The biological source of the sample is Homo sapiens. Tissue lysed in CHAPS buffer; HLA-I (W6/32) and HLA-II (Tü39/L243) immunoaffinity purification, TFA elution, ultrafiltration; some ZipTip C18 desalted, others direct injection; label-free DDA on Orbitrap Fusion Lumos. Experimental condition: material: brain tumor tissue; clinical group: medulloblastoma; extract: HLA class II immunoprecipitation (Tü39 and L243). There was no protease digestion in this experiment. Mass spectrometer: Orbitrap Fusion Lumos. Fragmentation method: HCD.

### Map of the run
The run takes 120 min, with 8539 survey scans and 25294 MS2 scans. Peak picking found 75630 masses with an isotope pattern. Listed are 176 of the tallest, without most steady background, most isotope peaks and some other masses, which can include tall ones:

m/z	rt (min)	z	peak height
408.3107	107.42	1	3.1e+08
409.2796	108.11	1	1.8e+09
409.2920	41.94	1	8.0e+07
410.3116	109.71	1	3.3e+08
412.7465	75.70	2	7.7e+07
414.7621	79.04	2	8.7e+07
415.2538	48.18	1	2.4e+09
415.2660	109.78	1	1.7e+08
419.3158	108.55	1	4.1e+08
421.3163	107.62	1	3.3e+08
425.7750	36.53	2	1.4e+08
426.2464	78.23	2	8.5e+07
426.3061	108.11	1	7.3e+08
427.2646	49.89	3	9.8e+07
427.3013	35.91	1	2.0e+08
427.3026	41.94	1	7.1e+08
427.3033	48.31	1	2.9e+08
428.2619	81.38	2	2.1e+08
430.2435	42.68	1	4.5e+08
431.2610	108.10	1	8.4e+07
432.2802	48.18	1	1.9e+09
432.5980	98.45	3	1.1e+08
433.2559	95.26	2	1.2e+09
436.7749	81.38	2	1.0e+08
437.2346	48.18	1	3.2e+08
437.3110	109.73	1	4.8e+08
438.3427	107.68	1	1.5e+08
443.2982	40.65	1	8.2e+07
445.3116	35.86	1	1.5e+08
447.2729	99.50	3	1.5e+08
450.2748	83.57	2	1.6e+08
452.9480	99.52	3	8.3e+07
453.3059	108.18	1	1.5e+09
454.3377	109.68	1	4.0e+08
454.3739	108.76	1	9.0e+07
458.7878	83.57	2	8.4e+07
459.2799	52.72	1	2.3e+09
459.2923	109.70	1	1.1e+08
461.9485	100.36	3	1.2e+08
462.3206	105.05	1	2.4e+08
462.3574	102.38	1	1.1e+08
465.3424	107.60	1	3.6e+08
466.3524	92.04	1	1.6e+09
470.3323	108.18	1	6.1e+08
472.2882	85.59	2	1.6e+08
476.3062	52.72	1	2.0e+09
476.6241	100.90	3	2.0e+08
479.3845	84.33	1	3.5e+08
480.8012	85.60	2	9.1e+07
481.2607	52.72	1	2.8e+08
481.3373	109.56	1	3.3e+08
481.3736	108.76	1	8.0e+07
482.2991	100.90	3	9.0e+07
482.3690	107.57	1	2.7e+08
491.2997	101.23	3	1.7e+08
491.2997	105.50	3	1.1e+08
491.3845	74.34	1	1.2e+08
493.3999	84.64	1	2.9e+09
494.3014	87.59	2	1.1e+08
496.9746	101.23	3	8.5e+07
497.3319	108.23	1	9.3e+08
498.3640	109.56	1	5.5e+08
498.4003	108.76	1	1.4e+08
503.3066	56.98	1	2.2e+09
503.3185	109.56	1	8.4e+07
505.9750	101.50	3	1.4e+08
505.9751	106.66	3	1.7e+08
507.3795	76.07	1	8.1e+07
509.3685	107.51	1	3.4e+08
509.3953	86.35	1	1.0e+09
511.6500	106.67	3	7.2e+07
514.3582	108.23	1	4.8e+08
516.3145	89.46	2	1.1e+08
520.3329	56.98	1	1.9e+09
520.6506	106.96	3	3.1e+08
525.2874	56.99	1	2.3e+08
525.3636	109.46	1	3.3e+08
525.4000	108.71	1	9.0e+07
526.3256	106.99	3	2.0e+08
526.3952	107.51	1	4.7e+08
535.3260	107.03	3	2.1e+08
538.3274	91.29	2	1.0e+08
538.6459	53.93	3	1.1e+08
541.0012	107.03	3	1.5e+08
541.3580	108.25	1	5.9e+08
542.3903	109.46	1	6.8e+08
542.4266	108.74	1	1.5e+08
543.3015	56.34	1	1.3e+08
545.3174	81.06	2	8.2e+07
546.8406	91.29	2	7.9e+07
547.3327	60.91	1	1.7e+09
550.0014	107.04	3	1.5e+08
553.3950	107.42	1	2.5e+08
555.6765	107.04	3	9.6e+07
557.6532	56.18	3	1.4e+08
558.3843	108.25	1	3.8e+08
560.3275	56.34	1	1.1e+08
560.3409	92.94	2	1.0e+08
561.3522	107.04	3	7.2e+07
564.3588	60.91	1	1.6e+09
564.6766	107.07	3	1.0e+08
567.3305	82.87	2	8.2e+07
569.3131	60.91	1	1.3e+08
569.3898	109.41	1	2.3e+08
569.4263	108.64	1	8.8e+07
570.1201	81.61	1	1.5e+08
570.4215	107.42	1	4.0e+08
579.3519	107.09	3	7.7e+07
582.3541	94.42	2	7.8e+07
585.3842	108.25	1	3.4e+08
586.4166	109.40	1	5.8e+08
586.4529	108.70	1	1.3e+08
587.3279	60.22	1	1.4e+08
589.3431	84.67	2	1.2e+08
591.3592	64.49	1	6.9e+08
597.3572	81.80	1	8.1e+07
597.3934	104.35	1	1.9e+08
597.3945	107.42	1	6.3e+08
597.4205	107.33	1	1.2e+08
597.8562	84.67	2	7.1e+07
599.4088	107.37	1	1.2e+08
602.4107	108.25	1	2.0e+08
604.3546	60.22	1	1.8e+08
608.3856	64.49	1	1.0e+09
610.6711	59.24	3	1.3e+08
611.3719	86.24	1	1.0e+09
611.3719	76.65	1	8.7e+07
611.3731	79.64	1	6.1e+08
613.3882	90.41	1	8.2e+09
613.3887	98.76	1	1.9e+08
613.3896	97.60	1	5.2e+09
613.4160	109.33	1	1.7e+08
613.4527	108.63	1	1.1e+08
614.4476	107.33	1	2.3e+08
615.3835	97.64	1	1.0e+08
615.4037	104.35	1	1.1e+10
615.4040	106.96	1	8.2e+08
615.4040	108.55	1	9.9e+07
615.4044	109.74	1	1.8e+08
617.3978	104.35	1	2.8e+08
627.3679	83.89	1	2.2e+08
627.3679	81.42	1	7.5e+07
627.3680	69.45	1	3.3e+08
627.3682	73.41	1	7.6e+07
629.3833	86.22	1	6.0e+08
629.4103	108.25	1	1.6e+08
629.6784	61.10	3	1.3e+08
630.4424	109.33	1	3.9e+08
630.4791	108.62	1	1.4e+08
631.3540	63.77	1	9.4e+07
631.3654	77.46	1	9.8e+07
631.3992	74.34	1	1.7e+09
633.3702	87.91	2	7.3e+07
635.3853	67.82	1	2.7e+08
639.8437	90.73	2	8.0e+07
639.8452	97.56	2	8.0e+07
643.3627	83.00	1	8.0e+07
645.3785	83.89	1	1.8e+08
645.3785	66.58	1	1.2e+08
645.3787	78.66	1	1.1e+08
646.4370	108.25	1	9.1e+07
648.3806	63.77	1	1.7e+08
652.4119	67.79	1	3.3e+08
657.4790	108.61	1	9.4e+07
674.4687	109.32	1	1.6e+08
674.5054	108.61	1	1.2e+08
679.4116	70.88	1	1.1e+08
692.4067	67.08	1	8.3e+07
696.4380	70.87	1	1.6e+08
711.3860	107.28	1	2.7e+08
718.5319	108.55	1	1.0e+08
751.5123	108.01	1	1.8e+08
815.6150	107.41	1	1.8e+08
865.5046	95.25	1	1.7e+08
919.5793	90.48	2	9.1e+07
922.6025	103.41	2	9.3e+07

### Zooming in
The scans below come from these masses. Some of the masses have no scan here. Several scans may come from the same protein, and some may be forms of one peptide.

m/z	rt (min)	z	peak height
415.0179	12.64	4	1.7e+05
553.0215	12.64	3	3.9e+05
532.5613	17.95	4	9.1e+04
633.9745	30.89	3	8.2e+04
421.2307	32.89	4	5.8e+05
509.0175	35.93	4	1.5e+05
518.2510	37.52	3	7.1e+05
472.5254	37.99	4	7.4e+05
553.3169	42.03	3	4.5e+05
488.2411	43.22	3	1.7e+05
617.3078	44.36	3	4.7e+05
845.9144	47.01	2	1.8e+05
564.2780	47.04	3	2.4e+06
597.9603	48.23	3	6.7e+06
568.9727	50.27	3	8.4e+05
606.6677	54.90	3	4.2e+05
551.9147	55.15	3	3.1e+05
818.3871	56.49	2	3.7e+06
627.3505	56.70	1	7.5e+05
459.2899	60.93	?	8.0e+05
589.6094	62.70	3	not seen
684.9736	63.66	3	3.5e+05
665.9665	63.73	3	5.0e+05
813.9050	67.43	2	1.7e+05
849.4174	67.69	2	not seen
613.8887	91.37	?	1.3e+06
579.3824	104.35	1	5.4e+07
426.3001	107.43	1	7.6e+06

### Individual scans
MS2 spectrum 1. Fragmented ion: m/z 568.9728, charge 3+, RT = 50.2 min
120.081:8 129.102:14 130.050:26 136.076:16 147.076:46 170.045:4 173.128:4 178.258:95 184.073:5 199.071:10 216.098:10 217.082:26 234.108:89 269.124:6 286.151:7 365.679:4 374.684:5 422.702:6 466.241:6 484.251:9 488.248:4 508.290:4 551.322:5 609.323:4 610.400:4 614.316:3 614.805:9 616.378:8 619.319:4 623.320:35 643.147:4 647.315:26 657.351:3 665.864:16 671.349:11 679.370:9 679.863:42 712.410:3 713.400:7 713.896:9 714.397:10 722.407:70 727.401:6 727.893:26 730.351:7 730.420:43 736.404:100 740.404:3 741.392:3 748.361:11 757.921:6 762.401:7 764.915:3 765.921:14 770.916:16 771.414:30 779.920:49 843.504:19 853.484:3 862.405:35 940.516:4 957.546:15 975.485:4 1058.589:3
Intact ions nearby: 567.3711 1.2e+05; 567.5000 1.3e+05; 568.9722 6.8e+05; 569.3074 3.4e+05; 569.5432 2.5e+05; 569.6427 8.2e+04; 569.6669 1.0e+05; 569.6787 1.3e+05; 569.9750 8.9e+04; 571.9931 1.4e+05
Call: ERPTYTNLNRLISQ [0.98]
Source protein: Tubulin alpha-1B chain (TUBA1B, P68363) (or a close relative)
Assignments:
130.050 → y1-NH3
136.076 → imm(Y)
147.076 → y1
216.098 → y2-H2O
217.082 → y2-NH3
234.108 → y2
269.124 → b2-NH3
286.151 → b2
365.679 → b6-H2O++
374.684 → b6++
422.702 → b7-H2O++
466.241 → b4-H2O
484.251 → b4
488.248 → b8++
614.316 → b10-H2O++
614.805 → b10-NH3++
616.378 → y5
619.319 → a5
623.320 → b10++
647.315 → b5
671.349 → b11-NH3++
679.863 → b11++
712.410 → y6-H2O
713.400 → y6-NH3
727.401 → b12-H2O++
727.893 → b12-NH3++
730.351 → b6-H2O
730.420 → y6
736.404 → b12++
748.361 → b6
770.916 → b13-H2O++
771.414 → b13-NH3++
779.920 → b13++
843.504 → y7
862.405 → b7
940.516 → y8-NH3
957.546 → y8
975.485 → b8
1058.589 → y9

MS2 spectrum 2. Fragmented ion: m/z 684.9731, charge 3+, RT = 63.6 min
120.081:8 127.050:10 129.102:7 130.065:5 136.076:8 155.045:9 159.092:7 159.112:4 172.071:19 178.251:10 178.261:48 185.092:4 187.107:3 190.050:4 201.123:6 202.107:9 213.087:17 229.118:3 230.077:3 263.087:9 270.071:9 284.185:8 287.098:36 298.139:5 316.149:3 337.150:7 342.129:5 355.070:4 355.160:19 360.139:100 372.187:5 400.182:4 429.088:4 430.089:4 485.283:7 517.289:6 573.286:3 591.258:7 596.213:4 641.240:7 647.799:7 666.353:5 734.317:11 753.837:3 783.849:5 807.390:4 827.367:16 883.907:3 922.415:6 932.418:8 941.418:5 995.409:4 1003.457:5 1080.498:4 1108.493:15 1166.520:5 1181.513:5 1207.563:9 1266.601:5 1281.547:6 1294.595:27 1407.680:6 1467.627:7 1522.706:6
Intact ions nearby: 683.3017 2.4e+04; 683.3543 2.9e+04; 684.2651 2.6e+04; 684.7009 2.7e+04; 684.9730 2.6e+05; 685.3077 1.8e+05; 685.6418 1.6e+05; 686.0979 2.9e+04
Call: GNDLSVWDYAHQHGIPDE [0.99]
Source protein: Cathepsin Z (CTSZ, Q9UBR2)
Assignments:
136.076 → imm(Y)
155.045 → b2-NH3
159.092 → imm(W)
159.112 → int(SV-CO)
172.071 → b2
185.092 → int(PD-CO)
187.107 → int(SV)
201.123 → int(LS)
213.087 → int(PD)
229.118 → int(DL)
230.077 → int(ND)
263.087 → y2
270.071 → b3-NH3
287.098 → b3
298.139 → int(DLS-H2O)
316.149 → int(DLS)
342.129 → y3-H2O
360.139 → y3
372.187 → a4
400.182 → b4
734.317 → y12++
783.849 → y13++
827.367 → y14++
883.907 → y15++
932.418 → y8
941.418 → y16++
1003.457 → y9
1166.520 → y10
1281.547 → y11
1467.627 → y12

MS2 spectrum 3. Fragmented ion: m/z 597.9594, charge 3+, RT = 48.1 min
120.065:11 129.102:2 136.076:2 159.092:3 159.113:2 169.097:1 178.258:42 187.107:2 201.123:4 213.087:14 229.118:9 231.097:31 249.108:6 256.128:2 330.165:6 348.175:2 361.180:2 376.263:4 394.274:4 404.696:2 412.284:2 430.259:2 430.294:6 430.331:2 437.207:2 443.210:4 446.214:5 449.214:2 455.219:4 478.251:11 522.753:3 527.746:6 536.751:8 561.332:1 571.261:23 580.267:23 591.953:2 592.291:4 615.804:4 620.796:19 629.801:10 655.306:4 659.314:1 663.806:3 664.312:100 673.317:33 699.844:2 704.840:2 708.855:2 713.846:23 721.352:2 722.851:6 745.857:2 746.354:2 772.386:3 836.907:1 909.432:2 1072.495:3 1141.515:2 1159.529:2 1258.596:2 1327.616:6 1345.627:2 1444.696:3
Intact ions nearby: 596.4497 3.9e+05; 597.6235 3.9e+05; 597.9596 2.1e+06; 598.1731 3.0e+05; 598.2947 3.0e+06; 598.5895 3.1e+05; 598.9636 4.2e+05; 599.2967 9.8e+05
Call: RSPHWGSTYSVSVVET [0.99]
Source protein: Prostaglandin-H2 D-isomerase (PTGDS, P41222)
Assignments:
120.065 → y1
136.076 → imm(Y)
159.092 → imm(W)
159.113 → int(SV-CO)
169.097 → int(SV-H2O)
187.107 → int(SV)
201.123 → int(VE-CO)
229.118 → int(VE)
231.097 → y2-H2O
249.108 → y2
330.165 → y3-H2O
348.175 → y3
361.180 → b6++
404.696 → b7++
446.214 → b8-H2O++
455.219 → b8++
478.251 → b4
527.746 → b9-H2O++
536.751 → b9++
571.261 → b10-H2O++
580.267 → b10++
591.953 → precursor-H2O+++
592.291 → precursor-H2O+++ isotope
620.796 → b11-H2O++
629.801 → b11++
664.312 → b12-H2O++
673.317 → b12++
713.846 → b13-H2O++
721.352 → b6
722.851 → b13++
772.386 → b14++
836.907 → b15++
909.432 → b8
1072.495 → b9
1141.515 → b10-H2O
1159.529 → b10
1258.596 → b11
1327.616 → b12-H2O
1345.627 → b12
1444.696 → b13

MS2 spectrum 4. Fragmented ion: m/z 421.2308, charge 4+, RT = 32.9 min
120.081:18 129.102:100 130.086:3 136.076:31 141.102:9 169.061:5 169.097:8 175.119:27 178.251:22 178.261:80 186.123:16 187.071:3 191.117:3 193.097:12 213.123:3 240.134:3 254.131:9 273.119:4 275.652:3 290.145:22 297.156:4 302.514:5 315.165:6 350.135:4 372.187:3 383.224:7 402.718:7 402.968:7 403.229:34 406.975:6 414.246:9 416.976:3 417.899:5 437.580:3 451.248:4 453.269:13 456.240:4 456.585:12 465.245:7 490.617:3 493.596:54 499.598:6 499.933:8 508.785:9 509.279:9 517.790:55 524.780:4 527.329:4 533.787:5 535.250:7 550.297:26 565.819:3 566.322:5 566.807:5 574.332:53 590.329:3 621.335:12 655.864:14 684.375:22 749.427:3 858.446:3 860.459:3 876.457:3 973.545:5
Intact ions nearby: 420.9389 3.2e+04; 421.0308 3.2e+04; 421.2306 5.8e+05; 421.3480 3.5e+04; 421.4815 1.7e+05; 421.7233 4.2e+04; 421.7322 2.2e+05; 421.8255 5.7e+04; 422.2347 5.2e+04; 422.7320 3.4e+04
Call: GKEGYIERKAFLDR [0.99]
Source protein: Craniofacial development protein 1 (CFDP1, Q9UEE9)
Assignments:
120.081 → imm(F)
136.076 → imm(Y)
169.061 → int(EG-H2O)
169.097 → b2-NH3
175.119 → y1
186.123 → b2
187.071 → int(EG)
273.119 → y2-NH3
275.652 → y4++
290.145 → y2
297.156 → b3-H2O
302.514 → y7+++
315.165 → b3
350.135 → int(EGY)
372.187 → b4
383.224 → y9+++
403.229 → y3
406.975 → y13++++
414.246 → int(ERK)
416.976 → precursor-NH3++++
437.580 → y10+++
453.269 → y7++
456.585 → y11+++
499.598 → y12+++
499.933 → y12+++ isotope
508.785 → y8-H2O++
509.279 → y8-NH3++
517.790 → y8++
527.329 → int(IERK)
535.250 → b5
550.297 → y4
565.819 → y9-NH3++
566.807 → b10++
574.332 → y9++
621.335 → y5
655.864 → y10++
684.375 → y11++
749.427 → y6

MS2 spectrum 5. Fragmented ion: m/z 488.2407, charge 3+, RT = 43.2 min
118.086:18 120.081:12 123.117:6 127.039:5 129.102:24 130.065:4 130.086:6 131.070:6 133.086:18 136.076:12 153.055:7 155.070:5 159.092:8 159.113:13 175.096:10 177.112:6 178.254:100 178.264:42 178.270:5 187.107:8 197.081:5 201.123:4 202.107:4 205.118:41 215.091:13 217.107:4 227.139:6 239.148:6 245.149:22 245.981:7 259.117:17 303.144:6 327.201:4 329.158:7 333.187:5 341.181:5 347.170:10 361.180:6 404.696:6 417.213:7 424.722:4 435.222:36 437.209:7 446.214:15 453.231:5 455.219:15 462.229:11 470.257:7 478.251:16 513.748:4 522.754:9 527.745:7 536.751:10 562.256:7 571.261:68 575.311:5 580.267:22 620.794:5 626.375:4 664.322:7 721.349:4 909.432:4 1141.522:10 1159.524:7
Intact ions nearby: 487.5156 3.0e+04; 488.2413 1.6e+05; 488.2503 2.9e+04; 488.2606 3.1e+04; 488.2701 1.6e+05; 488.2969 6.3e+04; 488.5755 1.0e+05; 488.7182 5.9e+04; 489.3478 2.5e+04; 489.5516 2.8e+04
Against scan 3, this peptide measures about 329.16 Da lighter. Recurring here: that scan's b6, b6++, b7++, b8, b8++, b9++, b10 and b10++.
Call: RSPHWGSTYSVSV [0.99]
Source protein: Prostaglandin-H2 D-isomerase (PTGDS, P41222)
Assignments:
118.086 → y1
136.076 → imm(Y)
159.092 → imm(W)
187.107 → y2-H2O
205.118 → y2
361.180 → b6++
404.696 → b7++
446.214 → b8-H2O++
455.219 → b8++
478.251 → b4
527.745 → b9-H2O++
536.751 → b9++
571.261 → b10-H2O++
580.267 → b10++
620.794 → b11-H2O++
721.349 → b6
909.432 → b8
1141.522 → b10-H2O
1159.524 → b10

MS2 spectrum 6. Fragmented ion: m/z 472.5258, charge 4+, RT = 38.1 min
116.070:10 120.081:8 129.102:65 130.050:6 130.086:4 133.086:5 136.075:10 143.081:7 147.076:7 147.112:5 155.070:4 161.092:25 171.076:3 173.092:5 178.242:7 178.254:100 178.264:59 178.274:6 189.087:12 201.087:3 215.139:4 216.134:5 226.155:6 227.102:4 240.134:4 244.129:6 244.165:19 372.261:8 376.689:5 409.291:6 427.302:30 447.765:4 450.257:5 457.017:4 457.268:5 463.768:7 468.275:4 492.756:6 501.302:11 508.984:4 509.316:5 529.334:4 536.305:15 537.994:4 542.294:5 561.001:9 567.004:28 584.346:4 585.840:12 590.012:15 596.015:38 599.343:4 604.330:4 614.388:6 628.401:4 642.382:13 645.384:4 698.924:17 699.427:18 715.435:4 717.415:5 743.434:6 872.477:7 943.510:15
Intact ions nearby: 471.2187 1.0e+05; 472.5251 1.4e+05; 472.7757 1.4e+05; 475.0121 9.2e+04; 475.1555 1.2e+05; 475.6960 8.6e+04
Call: TSSSKLLVKAEELEKPK [0.99]
Source protein: Craniofacial development protein 1 (CFDP1, Q9UEE9)
Assignments:
129.102 → y1-H2O
130.086 → y1-NH3
147.112 → y1
161.092 → a2
171.076 → b2-H2O
189.087 → b2
226.155 → y2-H2O
244.165 → y2
372.261 → y3
501.302 → y4
508.984 → y13+++
509.316 → y13+++ isotope
536.305 → y9++
537.994 → y14+++
567.004 → y15+++
585.840 → y10++
596.015 → y16+++
604.330 → b6
614.388 → y5
642.382 → y11++
698.924 → y12++
699.427 → y12++ isotope
717.415 → b7
743.434 → y6
872.477 → y7
943.510 → y8

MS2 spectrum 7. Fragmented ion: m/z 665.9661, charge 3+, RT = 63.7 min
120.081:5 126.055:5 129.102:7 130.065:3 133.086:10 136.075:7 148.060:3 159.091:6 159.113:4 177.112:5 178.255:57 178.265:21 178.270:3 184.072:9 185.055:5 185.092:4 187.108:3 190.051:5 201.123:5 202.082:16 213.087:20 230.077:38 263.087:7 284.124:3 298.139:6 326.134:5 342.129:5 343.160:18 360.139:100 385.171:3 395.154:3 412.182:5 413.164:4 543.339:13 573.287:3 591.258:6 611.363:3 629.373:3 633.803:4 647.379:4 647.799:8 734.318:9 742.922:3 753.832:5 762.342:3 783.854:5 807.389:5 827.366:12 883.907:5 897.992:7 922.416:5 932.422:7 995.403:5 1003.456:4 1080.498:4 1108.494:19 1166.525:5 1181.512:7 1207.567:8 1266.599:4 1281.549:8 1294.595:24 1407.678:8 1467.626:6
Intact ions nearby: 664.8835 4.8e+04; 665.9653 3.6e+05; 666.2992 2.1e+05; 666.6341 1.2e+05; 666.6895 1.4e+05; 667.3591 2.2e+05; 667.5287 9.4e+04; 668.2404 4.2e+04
Compared with scan 2, this peptide measures about 57.02 Da lighter. Recurring here: scan 2's y9, y10, y11, y12, y12++, y13++, y14++ and y15++. Shifted by that mass: that scan's b3 to 230.077 (b2 here), b4 to 343.160 (b3 here).
Call: NDLSVWDYAHQHGIPDE [0.99]
Source protein: Cathepsin Z (CTSZ, Q9UBR2)
Assignments:
136.075 → imm(Y)
148.060 → y1
159.091 → imm(W)
159.113 → int(SV-CO)
185.092 → int(PD-CO)
187.108 → int(SV)
201.123 → int(LS)
202.082 → a2
213.087 → int(PD)
230.077 → b2
263.087 → y2
326.134 → b3-NH3
342.129 → y3-H2O
343.160 → b3
360.139 → y3
412.182 → b4-H2O
413.164 → b4-NH3
734.318 → y12++
762.342 → b13++
783.854 → y13++
827.366 → y14++
883.907 → y15++
932.422 → y8
1003.456 → y9
1166.525 → y10
1281.549 → y11
1467.626 → y12

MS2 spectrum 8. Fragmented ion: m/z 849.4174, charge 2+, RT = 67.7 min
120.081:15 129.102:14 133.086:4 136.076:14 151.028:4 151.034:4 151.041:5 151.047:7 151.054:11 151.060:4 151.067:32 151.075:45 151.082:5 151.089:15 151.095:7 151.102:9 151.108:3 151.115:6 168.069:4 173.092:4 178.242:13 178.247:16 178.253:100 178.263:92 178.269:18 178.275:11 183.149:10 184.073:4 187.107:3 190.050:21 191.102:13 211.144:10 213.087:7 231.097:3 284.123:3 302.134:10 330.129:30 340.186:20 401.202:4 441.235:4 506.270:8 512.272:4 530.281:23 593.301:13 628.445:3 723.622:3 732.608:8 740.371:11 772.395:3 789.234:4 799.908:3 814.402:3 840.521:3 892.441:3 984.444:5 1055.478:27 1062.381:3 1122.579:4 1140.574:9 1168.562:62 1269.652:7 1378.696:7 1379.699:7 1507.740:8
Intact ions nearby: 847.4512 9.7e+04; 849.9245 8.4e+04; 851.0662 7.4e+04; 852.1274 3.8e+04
Call: VDDVFSPSHAIPIETA [0.90]
Source protein: Phospholipase ABHD3 (ABHD3, Q8WU67)
Assignments:
120.081 → imm(F)
173.092 → y2-H2O
187.107 → a2
191.102 → y2
302.134 → a3
330.129 → b3
340.186 → int(PIE)
441.235 → int(PIET)
506.270 → int(PSHAI)
512.272 → y5-H2O
530.281 → y5
984.444 → b9
1055.478 → b10
1122.579 → y11
1140.574 → a11
1168.562 → b11
1269.652 → y12
1378.696 → b13
1379.699 → b13 isotope
1507.740 → b14

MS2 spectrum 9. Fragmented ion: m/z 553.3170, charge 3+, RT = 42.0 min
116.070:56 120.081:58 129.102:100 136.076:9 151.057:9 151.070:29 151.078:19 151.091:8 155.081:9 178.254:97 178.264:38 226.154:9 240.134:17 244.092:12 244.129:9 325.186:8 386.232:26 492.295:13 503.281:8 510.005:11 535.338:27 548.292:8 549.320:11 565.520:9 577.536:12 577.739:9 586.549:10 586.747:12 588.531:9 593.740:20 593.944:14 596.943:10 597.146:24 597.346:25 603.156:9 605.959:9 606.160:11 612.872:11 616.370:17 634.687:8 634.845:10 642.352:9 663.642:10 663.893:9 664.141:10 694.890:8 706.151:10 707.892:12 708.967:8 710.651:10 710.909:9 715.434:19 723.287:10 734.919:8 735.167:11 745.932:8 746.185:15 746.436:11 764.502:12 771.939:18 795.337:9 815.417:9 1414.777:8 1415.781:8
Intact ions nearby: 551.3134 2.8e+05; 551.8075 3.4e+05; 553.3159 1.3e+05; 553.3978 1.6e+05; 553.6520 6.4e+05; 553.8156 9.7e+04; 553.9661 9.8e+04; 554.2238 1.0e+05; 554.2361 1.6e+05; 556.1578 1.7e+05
Call: SSSKLLVKAEELEKP [0.90]
Source protein: Craniofacial development protein 1 (CFDP1, Q9UEE9)
Assignments:
116.070 → y1
226.154 → y2-H2O
244.092 → b3-H2O
503.281 → b5
616.370 → b6
707.892 → b13++
715.434 → b7
771.939 → b14++
815.417 → y7
1414.777 → b13
1415.781 → b13 isotope

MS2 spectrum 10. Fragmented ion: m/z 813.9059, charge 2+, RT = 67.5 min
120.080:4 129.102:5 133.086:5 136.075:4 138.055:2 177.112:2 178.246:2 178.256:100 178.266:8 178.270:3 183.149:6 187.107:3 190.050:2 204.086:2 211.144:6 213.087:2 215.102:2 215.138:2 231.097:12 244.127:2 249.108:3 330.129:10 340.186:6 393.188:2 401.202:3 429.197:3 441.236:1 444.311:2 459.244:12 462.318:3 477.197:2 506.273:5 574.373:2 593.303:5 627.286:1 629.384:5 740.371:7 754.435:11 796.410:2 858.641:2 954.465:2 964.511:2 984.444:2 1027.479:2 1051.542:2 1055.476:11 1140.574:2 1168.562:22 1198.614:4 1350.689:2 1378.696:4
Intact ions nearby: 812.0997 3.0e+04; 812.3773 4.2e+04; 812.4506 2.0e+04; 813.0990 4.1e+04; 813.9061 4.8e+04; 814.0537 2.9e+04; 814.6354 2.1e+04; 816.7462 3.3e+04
Compared with scan 8, this peptide measures about 71.02 Da lighter. Shared peaks include scan 8's b3, b9, b10, b11 and b13. Moved by the same mass: scan 8's y11 to 1051.542 (y10 here), y12 to 1198.614 (y11 here).
Call: VDDVFSPSHAIPIET [0.99]
Source protein: Phospholipase ABHD3 (ABHD3, Q8WU67)
Assignments:
120.080 → imm(F)
187.107 → a2
215.102 → b2
231.097 → y2-H2O
249.108 → y2
330.129 → b3
340.186 → int(PIE)
393.188 → int(PSHA)
401.202 → a4
429.197 → b4
441.236 → y4-H2O
459.244 → y4
477.197 → int(DDVF)
506.273 → int(PSHAI)
964.511 → y9
984.444 → b9
1027.479 → a10
1051.542 → y10
1055.476 → b10
1140.574 → a11
1168.562 → b11
1198.614 → y11
1378.696 → b13

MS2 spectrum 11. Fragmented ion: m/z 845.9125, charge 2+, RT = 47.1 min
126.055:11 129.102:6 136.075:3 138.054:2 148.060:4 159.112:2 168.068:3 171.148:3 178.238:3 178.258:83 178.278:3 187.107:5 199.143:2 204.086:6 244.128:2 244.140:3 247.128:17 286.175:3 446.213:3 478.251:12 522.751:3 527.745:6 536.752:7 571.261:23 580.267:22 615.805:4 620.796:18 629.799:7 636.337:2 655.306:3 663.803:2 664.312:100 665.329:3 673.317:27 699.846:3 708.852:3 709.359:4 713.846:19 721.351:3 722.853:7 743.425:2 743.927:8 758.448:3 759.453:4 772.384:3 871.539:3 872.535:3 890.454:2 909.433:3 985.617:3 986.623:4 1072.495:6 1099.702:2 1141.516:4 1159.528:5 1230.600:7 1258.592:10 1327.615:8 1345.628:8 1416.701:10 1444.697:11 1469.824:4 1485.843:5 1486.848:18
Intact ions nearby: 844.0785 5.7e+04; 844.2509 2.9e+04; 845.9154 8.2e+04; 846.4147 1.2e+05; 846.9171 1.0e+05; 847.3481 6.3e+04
Against scan 3, the neutral mass is about 101.05 Da lighter. Shared peaks include that scan's b10++, b11, b11++, b12, b12++, b13, b13++ and b14++. Shifted by that mass: that scan's y2 to 148.060 (y1 here), y3 to 247.128 (y2 here).
Call: RSPHWGSTYSVSVVE [0.99]
Source protein: Prostaglandin-H2 D-isomerase (PTGDS, P41222)
Assignments:
136.075 → imm(Y)
148.060 → y1
159.112 → int(SV-CO)
171.148 → int(VV-CO)
187.107 → int(SV)
199.143 → int(VV)
244.140 → b2
247.128 → y2
286.175 → int(VSV)
446.213 → b8-H2O++
478.251 → b4
527.745 → b9-H2O++
536.752 → b9++
571.261 → b10-H2O++
580.267 → b10++
620.796 → b11-H2O++
629.799 → b11++
664.312 → b12-H2O++
673.317 → b12++
713.846 → b13-H2O++
721.351 → b6
722.853 → b13++
772.384 → b14++
909.433 → b8
1072.495 → b9
1141.516 → b10-H2O
1159.528 → b10
1230.600 → a11
1258.592 → b11
1327.615 → b12-H2O
1345.628 → b12
1416.701 → a13
1444.697 → b13

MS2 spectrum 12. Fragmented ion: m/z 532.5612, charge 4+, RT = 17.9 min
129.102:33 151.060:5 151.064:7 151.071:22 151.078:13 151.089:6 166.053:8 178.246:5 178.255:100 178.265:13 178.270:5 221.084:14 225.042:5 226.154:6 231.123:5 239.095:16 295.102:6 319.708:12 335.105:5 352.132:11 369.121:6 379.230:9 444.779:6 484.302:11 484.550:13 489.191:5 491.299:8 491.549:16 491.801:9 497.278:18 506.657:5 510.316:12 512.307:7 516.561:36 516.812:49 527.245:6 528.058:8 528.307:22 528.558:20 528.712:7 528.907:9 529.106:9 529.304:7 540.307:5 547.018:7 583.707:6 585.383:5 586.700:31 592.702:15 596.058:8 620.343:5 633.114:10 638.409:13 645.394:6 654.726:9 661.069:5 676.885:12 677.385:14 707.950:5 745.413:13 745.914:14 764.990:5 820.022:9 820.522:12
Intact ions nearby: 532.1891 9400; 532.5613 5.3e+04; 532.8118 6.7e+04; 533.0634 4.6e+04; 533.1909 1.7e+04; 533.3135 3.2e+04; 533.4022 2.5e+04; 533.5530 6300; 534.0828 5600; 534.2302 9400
Call: ARGPKKHLKRVAAPKHWM(ox) [0.90]
Source protein: Small ribosomal subunit protein eS4, X isoform (RPS4X, P62701) (or a close relative)
Assignments:
166.053 → y1
319.708 → b6++
352.132 → y2
379.230 → b7-H2O++
444.779 → b8++
489.191 → y3
497.278 → y12+++
510.316 → b5
516.561 → precursor-CH4SO++++
516.812 → precursor-CH4SO++++ isotope
528.058 → precursor-H2O++++
528.307 → precursor-NH3++++
528.558 → precursor-NH3++++ isotope
547.018 → b15+++
592.702 → b16+++
620.343 → y10++
638.409 → b6
654.726 → b17+++
676.885 → y11++
677.385 → y11++ isotope
745.413 → y12++
745.914 → y12++ isotope
820.022 → b15++
820.522 → b15++ isotope

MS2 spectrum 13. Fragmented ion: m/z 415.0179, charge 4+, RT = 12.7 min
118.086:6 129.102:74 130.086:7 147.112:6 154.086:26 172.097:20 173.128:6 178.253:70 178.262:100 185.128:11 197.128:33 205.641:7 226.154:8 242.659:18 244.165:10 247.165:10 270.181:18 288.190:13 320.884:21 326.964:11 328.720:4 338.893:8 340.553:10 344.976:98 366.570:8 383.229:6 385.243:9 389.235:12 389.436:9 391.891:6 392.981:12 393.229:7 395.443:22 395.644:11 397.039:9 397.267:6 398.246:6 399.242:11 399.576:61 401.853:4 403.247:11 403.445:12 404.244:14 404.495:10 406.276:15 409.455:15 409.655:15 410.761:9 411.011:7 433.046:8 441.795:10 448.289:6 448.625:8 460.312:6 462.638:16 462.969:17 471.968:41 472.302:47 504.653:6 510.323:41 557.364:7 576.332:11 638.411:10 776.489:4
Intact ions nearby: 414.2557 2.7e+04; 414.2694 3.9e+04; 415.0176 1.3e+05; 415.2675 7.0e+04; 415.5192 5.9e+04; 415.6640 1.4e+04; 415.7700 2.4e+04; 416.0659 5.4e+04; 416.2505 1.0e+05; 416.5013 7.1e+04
Against scan 12, the neutral mass is about 470.17 Da lighter. Shared peaks include scan 12's b6. Moved by the same mass, divided by the ion's charge: that scan's y11++ to 441.795 (y8++ here), y12+++ to 340.553 (y9+++ here).
Call: ARGPKKHLKRVAAPK [0.90]
Source protein: Small ribosomal subunit protein eS4, X isoform (RPS4X, P62701) (or a close relative)
Assignments:
129.102 → y1-H2O
130.086 → y1-NH3
147.112 → y1
226.154 → y2-H2O
244.165 → y2
340.553 → y9+++
410.761 → precursor-NH3++++
411.011 → precursor-NH3++++ isotope
441.795 → y8++
448.289 → b12+++
448.625 → b12+++ isotope
471.968 → b13+++
472.302 → b13+++ isotope
638.411 → b6

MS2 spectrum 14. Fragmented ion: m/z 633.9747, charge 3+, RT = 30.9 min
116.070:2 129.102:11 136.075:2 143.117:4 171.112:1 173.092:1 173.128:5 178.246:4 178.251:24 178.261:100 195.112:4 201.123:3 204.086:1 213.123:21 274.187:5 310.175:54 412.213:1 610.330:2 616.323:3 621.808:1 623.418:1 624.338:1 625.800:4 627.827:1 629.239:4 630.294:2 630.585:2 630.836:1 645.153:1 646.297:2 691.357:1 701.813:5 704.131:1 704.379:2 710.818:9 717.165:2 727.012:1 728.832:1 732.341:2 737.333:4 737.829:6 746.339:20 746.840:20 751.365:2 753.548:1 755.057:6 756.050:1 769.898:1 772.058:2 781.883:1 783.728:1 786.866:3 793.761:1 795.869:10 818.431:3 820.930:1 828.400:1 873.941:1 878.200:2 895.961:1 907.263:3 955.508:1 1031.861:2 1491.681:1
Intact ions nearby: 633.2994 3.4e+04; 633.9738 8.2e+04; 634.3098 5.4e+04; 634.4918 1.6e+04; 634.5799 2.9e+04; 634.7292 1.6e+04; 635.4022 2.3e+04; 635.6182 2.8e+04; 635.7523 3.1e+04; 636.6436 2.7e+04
Call: SPTKNHYTSSTSEAVPPP [0.90]
Source protein: WD repeat-containing protein 17 (WDR17, Q8IZU2)
Assignments:
116.070 → y1
136.075 → imm(Y)
195.112 → y2-H2O
213.123 → y2
310.175 → y3
646.297 → b12++
701.813 → b13-H2O++
710.818 → b13++
737.333 → b14-H2O++
737.829 → b14-NH3++
746.339 → b14++
746.840 → b14++ isotope
786.866 → b15-H2O++
795.869 → b15++
828.400 → b7
1491.681 → b14

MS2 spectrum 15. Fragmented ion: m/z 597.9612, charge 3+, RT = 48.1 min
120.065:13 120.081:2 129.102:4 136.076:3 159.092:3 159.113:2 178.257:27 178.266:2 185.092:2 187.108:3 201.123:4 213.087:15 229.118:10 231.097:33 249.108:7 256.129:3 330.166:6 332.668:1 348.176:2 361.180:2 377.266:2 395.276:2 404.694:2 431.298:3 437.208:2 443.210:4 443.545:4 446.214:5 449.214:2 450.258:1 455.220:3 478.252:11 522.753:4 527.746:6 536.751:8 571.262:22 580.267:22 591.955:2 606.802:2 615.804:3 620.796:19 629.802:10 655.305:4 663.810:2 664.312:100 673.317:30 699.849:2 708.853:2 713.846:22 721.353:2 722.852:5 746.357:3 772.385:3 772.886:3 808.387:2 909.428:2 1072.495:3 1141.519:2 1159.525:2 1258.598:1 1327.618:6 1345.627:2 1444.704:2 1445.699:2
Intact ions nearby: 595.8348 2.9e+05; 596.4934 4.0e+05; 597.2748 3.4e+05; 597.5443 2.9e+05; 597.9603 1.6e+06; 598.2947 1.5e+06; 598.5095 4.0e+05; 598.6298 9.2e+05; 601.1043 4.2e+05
Same precursor as scan 3 and at about the same time. Shared peaks include that scan's b12, b12++, b13, b13++, b14++, y1, y2 and y3.
Call: RSPHWGSTYSVSVVET [0.99]
Source protein: Prostaglandin-H2 D-isomerase (PTGDS, P41222)
Assignments:
120.065 → y1
136.076 → imm(Y)
159.092 → imm(W)
159.113 → int(SV-CO)
185.092 → int(SP)
187.108 → int(SV)
201.123 → int(VE-CO)
229.118 → int(VE)
231.097 → y2-H2O
249.108 → y2
330.166 → y3-H2O
332.668 → b5++
348.176 → y3
361.180 → b6++
404.694 → b7++
446.214 → b8-H2O++
450.258 → a4
455.220 → b8++
478.252 → b4
527.746 → b9-H2O++
536.751 → b9++
571.262 → b10-H2O++
580.267 → b10++
591.955 → precursor-H2O+++
620.796 → b11-H2O++
629.802 → b11++
664.312 → b12-H2O++
673.317 → b12++
713.846 → b13-H2O++
721.353 → b6
722.852 → b13++
772.385 → b14++
772.886 → b14++ isotope
808.387 → b7
909.428 → b8
1072.495 → b9
1141.519 → b10-H2O
1159.525 → b10
1258.598 → b11
1327.618 → b12-H2O
1345.627 → b12
1444.704 → b13
1445.699 → b13 isotope

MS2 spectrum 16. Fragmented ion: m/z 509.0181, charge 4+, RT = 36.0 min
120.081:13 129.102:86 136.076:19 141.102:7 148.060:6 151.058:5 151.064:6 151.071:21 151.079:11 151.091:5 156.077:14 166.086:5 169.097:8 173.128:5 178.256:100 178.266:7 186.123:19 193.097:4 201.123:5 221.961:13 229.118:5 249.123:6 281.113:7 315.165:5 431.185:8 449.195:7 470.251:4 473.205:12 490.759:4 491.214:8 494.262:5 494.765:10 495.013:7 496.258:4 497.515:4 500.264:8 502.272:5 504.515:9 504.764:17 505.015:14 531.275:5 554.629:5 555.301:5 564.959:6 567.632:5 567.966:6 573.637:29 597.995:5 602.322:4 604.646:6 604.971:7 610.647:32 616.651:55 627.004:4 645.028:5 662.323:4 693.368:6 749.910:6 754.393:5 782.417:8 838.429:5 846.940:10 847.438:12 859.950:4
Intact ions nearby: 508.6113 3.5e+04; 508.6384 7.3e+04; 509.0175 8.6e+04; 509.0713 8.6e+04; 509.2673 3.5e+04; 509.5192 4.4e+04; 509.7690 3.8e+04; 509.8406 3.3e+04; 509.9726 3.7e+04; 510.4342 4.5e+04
Relative to scan 4, the neutral mass is about 351.15 Da heavier. Recurring here: that scan's b2 and b3. Shifted by that mass, divided by the ion's charge: that scan's y8++ to 693.368 (y11++ here), y9++ to 749.910 (y12++ here), y10+++ to 554.629 (y13+++ here), y11++ to 859.950 (y14++ here), y11+++ to 573.637 (y14+++ here).
Call: GKEGYIERKAFLDRVDH [0.95]
Source protein: Craniofacial development protein 1 (CFDP1, Q9UEE9)
Assignments:
120.081 → imm(F)
136.076 → imm(Y)
156.077 → y1
169.097 → b2-NH3
186.123 → b2
315.165 → b3
494.765 → y16++++
495.013 → y16++++ isotope
504.515 → precursor-H2O++++
504.764 → precursor-NH3++++
505.015 → precursor-NH3++++ isotope
554.629 → y13+++
555.301 → b14+++
573.637 → y14+++
616.651 → y15+++
693.368 → y11++
749.910 → y12++
859.950 → y14++

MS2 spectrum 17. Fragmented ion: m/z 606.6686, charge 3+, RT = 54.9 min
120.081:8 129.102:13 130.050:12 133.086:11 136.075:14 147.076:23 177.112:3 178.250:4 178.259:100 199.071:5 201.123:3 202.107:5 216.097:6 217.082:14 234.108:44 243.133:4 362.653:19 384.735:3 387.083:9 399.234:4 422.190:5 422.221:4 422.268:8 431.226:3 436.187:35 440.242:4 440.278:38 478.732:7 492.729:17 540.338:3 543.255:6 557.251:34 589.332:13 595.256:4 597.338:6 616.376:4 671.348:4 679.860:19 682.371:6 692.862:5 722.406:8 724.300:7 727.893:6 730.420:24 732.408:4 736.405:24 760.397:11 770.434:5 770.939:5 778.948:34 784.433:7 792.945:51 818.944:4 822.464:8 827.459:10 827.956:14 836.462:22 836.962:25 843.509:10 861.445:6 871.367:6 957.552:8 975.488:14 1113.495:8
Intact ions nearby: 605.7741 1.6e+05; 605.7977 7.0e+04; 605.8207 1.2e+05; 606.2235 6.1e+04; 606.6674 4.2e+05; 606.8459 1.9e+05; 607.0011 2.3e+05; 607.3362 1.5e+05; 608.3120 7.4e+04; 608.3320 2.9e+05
Relative to scan 1, this peptide measures about 113.09 Da heavier. Shared peaks include that scan's y1, y2, y5, y6, y7 and y8. Moved by the same mass, divided by the ion's charge: scan 1's b2 to 399.234 (b3 here), b4 to 597.338 (b5 here), b5 to 760.397 (b6 here), b6 to 861.445 (b7 here), b6++ to 431.226 (b7++ here).
Call: IERPTYTNLNRLISQ [0.99]
Source protein: Tubulin alpha-1B chain (TUBA1B, P68363) (or a close relative)
Assignments:
130.050 → y1-NH3
136.075 → imm(Y)
147.076 → y1
201.123 → int(IS)
216.097 → y2-H2O
217.082 → y2-NH3
234.108 → y2
243.133 → b2
399.234 → b3
422.221 → b7-H2O++
431.226 → b7++
597.338 → b5
616.376 → y5
671.348 → b11-NH3++
679.860 → b11++
727.893 → b12-NH3++
730.420 → y6
732.408 → a6
736.405 → b12++
760.397 → b6
784.433 → b13-NH3++
792.945 → b13++
827.459 → b14-H2O++
827.956 → b14-NH3++
836.462 → b14++
836.962 → b14++ isotope
843.509 → y7
861.445 → b7
957.552 → y8
975.488 → b8

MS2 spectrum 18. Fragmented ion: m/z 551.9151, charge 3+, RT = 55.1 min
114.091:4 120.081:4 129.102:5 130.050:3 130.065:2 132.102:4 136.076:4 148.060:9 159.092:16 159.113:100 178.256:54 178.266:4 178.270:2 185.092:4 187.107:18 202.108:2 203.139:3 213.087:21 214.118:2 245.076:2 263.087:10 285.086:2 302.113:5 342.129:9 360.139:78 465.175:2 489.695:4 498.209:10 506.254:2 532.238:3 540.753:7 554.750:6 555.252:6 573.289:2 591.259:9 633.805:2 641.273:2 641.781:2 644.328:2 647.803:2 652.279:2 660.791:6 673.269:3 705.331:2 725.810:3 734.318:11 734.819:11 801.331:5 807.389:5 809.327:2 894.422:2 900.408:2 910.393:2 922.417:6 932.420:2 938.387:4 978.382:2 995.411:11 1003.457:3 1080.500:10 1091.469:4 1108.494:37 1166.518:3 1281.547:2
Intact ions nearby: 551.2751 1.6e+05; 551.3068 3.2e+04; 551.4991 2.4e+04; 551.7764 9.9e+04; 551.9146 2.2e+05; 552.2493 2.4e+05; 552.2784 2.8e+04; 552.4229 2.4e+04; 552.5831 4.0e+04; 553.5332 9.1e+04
Compared with scan 7, this peptide measures about 342.15 Da lighter. Shared peaks include that scan's y1, y2, y3, y8, y9, y10, y11 and y12++. Moved by the same mass, divided by the ion's charge: scan 7's b13++ to 591.259 (b10++ here).
Call: SVWDYAHQHGIPDE [0.99]
Source protein: Cathepsin Z (CTSZ, Q9UBR2)
Assignments:
130.050 → y1-H2O
136.076 → imm(Y)
148.060 → y1
159.092 → imm(W)
159.113 → a2
185.092 → int(PD-CO)
187.107 → b2
213.087 → int(PD)
245.076 → y2-H2O
263.087 → y2
302.113 → int(WD)
342.129 → y3-H2O
360.139 → y3
465.175 → int(WDY)
591.259 → b10++
641.273 → y11++
647.803 → b11++
725.810 → y12-NH3++
734.318 → y12++
734.819 → y12++ isotope
932.420 → y8
1003.457 → y9
1166.518 → y10
1281.547 → y11

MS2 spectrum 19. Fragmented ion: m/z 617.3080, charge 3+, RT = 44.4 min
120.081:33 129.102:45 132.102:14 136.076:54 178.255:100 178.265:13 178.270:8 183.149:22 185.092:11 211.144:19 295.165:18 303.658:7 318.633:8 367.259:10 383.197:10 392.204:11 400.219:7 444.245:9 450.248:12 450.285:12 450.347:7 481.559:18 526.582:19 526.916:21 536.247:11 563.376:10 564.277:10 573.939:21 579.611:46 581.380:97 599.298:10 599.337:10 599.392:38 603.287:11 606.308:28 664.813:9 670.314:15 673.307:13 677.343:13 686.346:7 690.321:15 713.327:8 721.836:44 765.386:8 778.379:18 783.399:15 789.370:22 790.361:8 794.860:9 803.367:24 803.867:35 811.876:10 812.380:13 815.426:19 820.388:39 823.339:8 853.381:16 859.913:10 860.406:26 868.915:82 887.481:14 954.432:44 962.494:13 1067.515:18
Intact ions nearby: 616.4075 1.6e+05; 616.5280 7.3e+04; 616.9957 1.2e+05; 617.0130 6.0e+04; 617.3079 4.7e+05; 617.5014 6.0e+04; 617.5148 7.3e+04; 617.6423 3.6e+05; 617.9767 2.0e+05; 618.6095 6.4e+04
Call: IPSENNKLTYSHGNYL [0.99]
Source protein: Vesicle-associated membrane protein 7 (VAMP7, P51809)
Assignments:
132.102 → y1
136.076 → imm(Y)
183.149 → a2
211.144 → b2
295.165 → y2
383.197 → b7-H2O++
392.204 → b7++
579.611 → y15+++
603.287 → y5
670.314 → int(PSENNK)
690.321 → y6
765.386 → b7-H2O
778.379 → b14++
783.399 → b7
811.876 → y14-NH3++
812.380 → y14-NH3++ isotope
820.388 → y14++
853.381 → y7
859.913 → b15++
860.406 → y15-NH3++
868.915 → y15++
954.432 → y8
1067.515 → y9

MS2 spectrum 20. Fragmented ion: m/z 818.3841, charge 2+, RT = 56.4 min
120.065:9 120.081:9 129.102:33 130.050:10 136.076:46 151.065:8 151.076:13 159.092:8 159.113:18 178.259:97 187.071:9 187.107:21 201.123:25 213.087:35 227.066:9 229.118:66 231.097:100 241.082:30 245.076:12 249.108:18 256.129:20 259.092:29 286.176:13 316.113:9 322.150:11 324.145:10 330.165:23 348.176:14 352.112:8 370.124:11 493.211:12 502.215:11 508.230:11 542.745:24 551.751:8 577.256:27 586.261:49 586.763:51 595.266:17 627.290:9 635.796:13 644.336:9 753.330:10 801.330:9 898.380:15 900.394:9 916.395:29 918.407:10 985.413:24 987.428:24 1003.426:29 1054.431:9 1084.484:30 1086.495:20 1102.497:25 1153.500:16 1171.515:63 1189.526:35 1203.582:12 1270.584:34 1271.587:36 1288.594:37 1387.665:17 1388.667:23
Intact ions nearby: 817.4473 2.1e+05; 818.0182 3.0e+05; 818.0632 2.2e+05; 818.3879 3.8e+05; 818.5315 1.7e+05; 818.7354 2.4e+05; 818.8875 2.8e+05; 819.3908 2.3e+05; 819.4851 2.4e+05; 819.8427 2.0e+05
Relative to scan 3, the neutral mass is about 156.10 Da lighter. Recurring here: scan 3's y1, y2 and y3. Moved by the same mass, divided by the ion's charge: that scan's b4 to 322.150 (b3 here), b8 to 753.330 (b7 here), b9 to 916.395 (b8 here), b10 to 1003.426 (b9 here), b10++ to 502.215 (b9++ here).
Call: SPHWGSTYSVSVVET [0.99]
Source protein: Prostaglandin-H2 D-isomerase (PTGDS, P41222)
Assignments:
120.065 → y1
136.076 → imm(Y)
159.092 → imm(W)
159.113 → int(SV-CO)
187.107 → int(SV)
201.123 → int(VE-CO)
229.118 → int(VE)
231.097 → y2-H2O
249.108 → y2
286.176 → int(VSV)
322.150 → b3
324.145 → int(HW)
330.165 → y3-H2O
348.176 → y3
493.211 → b9-H2O++
502.215 → b9++
508.230 → b4
542.745 → b10-H2O++
551.751 → b10++
586.261 → b11-H2O++
586.763 → b11-H2O++ isotope
595.266 → b11++
635.796 → b12-H2O++
753.330 → b7
898.380 → b8-H2O
916.395 → b8
985.413 → b9-H2O
1003.426 → b9
1084.484 → b10-H2O
1102.497 → b10
1171.515 → b11-H2O
1189.526 → b11
1270.584 → b12-H2O
1271.587 → b12-H2O isotope
1288.594 → b12
1387.665 → b13
1388.667 → b13 isotope

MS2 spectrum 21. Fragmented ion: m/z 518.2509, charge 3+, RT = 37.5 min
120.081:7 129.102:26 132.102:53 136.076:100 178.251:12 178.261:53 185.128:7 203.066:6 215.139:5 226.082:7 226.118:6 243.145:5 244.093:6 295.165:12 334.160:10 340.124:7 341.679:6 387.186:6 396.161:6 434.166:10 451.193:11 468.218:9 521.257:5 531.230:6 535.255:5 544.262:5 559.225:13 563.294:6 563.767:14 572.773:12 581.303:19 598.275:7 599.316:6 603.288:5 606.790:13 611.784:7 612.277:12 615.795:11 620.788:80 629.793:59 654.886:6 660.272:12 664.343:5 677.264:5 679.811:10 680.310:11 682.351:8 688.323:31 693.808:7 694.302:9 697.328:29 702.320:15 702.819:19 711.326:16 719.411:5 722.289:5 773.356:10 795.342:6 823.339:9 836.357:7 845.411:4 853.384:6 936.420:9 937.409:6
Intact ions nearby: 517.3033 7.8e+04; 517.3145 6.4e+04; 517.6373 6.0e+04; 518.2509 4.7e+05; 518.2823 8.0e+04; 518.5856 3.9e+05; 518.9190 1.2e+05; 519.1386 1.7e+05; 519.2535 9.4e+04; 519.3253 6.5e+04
Against scan 19, the neutral mass is about 297.17 Da lighter. Recurring here: that scan's y1, y2, y5 and y7. Shifted by that mass, divided by the ion's charge: that scan's b14++ to 629.793 (b11++ here), b15++ to 711.326 (b12++ here).
Call: ENNKLTYSHGNYL [0.99]
Source protein: Vesicle-associated membrane protein 7 (VAMP7, P51809)
Assignments:
132.102 → y1
136.076 → imm(Y)
215.139 → int(LT)
226.082 → b2-H2O
243.145 → int(NK)
244.093 → b2
295.165 → y2
340.124 → b3-H2O
341.679 → b6-H2O++
396.161 → int(SHGN)
468.218 → b4-H2O
535.255 → b9-H2O++
544.262 → b9++
563.767 → b10-H2O++
572.773 → b10++
581.303 → b5-H2O
599.316 → b5
603.288 → y5
620.788 → b11-H2O++
629.793 → b11++
682.351 → b6-H2O
702.320 → b12-H2O++
702.819 → b12-NH3++
711.326 → b12++
836.357 → y7-NH3
845.411 → b7-H2O
853.384 → y7
936.420 → y8-H2O
937.409 → y8-NH3

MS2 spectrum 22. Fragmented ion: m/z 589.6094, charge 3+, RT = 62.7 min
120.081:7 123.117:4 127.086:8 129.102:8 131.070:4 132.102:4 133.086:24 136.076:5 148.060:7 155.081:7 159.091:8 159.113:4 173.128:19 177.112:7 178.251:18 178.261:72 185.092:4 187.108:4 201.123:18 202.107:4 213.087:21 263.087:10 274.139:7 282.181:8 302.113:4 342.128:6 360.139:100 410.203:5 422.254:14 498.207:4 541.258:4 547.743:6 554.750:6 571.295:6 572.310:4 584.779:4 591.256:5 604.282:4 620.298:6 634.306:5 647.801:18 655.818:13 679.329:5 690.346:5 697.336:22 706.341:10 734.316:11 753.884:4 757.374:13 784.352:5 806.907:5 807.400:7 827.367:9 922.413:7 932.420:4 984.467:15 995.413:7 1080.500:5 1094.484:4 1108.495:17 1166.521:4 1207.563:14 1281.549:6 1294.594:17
Compared with scan 18, the neutral mass is about 113.08 Da heavier. Shared peaks include that scan's y1, y2, y3, y8, y10, y11 and y12++. Shifted by that mass, divided by the ion's charge: that scan's b10++ to 647.801 (b11++ here).
Call: LSVWDYAHQHGIPDE [0.99]
Source protein: Cathepsin Z (CTSZ, Q9UBR2)
Assignments:
136.076 → imm(Y)
148.060 → y1
159.091 → imm(W)
173.128 → a2
201.123 → b2
263.087 → y2
282.181 → b3-H2O
342.128 → y3-H2O
360.139 → y3
647.801 → b11++
734.316 → y12++
827.367 → y14++
932.420 → y8
1166.521 → y10
1281.549 → y11
1294.594 → b11

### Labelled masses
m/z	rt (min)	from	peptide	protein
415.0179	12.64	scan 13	ARGPKKHLKRVAAPK	RPS4X (or a close relative)
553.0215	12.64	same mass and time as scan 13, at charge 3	ARGPKKHLKRVAAPK	RPS4X (or a close relative)
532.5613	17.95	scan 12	ARGPKKHLKRVAAPKHWM(ox)	RPS4X (or a close relative)
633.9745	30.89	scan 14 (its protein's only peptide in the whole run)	SPTKNHYTSSTSEAVPPP	WDR17 (rests on one peptide)
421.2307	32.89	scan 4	GKEGYIERKAFLDR	CFDP1
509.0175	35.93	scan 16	GKEGYIERKAFLDRVDH	CFDP1
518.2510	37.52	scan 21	ENNKLTYSHGNYL	VAMP7
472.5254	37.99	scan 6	TSSSKLLVKAEELEKPK	CFDP1
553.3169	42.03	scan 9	SSSKLLVKAEELEKP	CFDP1
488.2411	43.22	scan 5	RSPHWGSTYSVSV	PTGDS
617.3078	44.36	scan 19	IPSENNKLTYSHGNYL	VAMP7
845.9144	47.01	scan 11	RSPHWGSTYSVSVVE	PTGDS
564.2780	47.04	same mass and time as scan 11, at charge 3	RSPHWGSTYSVSVVE	PTGDS
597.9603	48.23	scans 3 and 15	RSPHWGSTYSVSVVET	PTGDS
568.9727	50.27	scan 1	ERPTYTNLNRLISQ	TUBA1B (or a close relative)
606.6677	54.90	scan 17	IERPTYTNLNRLISQ	TUBA1B (or a close relative)
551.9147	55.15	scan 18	SVWDYAHQHGIPDE	CTSZ
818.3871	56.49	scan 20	SPHWGSTYSVSVVET	PTGDS
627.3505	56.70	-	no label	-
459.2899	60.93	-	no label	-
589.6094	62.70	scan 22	LSVWDYAHQHGIPDE	CTSZ
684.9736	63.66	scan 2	GNDLSVWDYAHQHGIPDE	CTSZ
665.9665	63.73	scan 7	NDLSVWDYAHQHGIPDE	CTSZ
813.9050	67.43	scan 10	VDDVFSPSHAIPIET	ABHD3
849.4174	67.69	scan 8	VDDVFSPSHAIPIETA	ABHD3
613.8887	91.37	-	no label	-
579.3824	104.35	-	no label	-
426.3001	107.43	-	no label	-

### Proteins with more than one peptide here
- Scans 1 and 17: 2 peptides of Tubulin alpha-1B chain (TUBA1B, P68363). These scans cover residues 219-233 of its 451 residues. Each could also come from a close relative.
- Scans 2, 7, 18 and 22: 4 peptides of Cathepsin Z (CTSZ, Q9UBR2). These scans cover residues 135-152 of its 303 residues.
- Scans 3, 5, 11, 15 and 20: 4 peptides of Prostaglandin-H2 D-isomerase (PTGDS, P41222). These scans cover residues 108-123 of its 190 residues.
- Scans 4, 6, 9 and 16: 4 peptides of Craniofacial development protein 1 (CFDP1, Q9UEE9). These scans cover residues 142-158 and 267-283 of its 299 residues.
- Scans 8 and 10: 2 peptides of Phospholipase ABHD3 (ABHD3, Q8WU67). These scans cover residues 344-359 of its 409 residues.
- Scans 12 and 13: 2 peptides of Small ribosomal subunit protein eS4, X isoform (RPS4X, P62701). These scans cover residues 2-19 of its 263 residues. Each could also come from a close relative.
- Scans 19 and 21: 2 peptides of Vesicle-associated membrane protein 7 (VAMP7, P51809). These scans cover residues 36-51 of its 220 residues.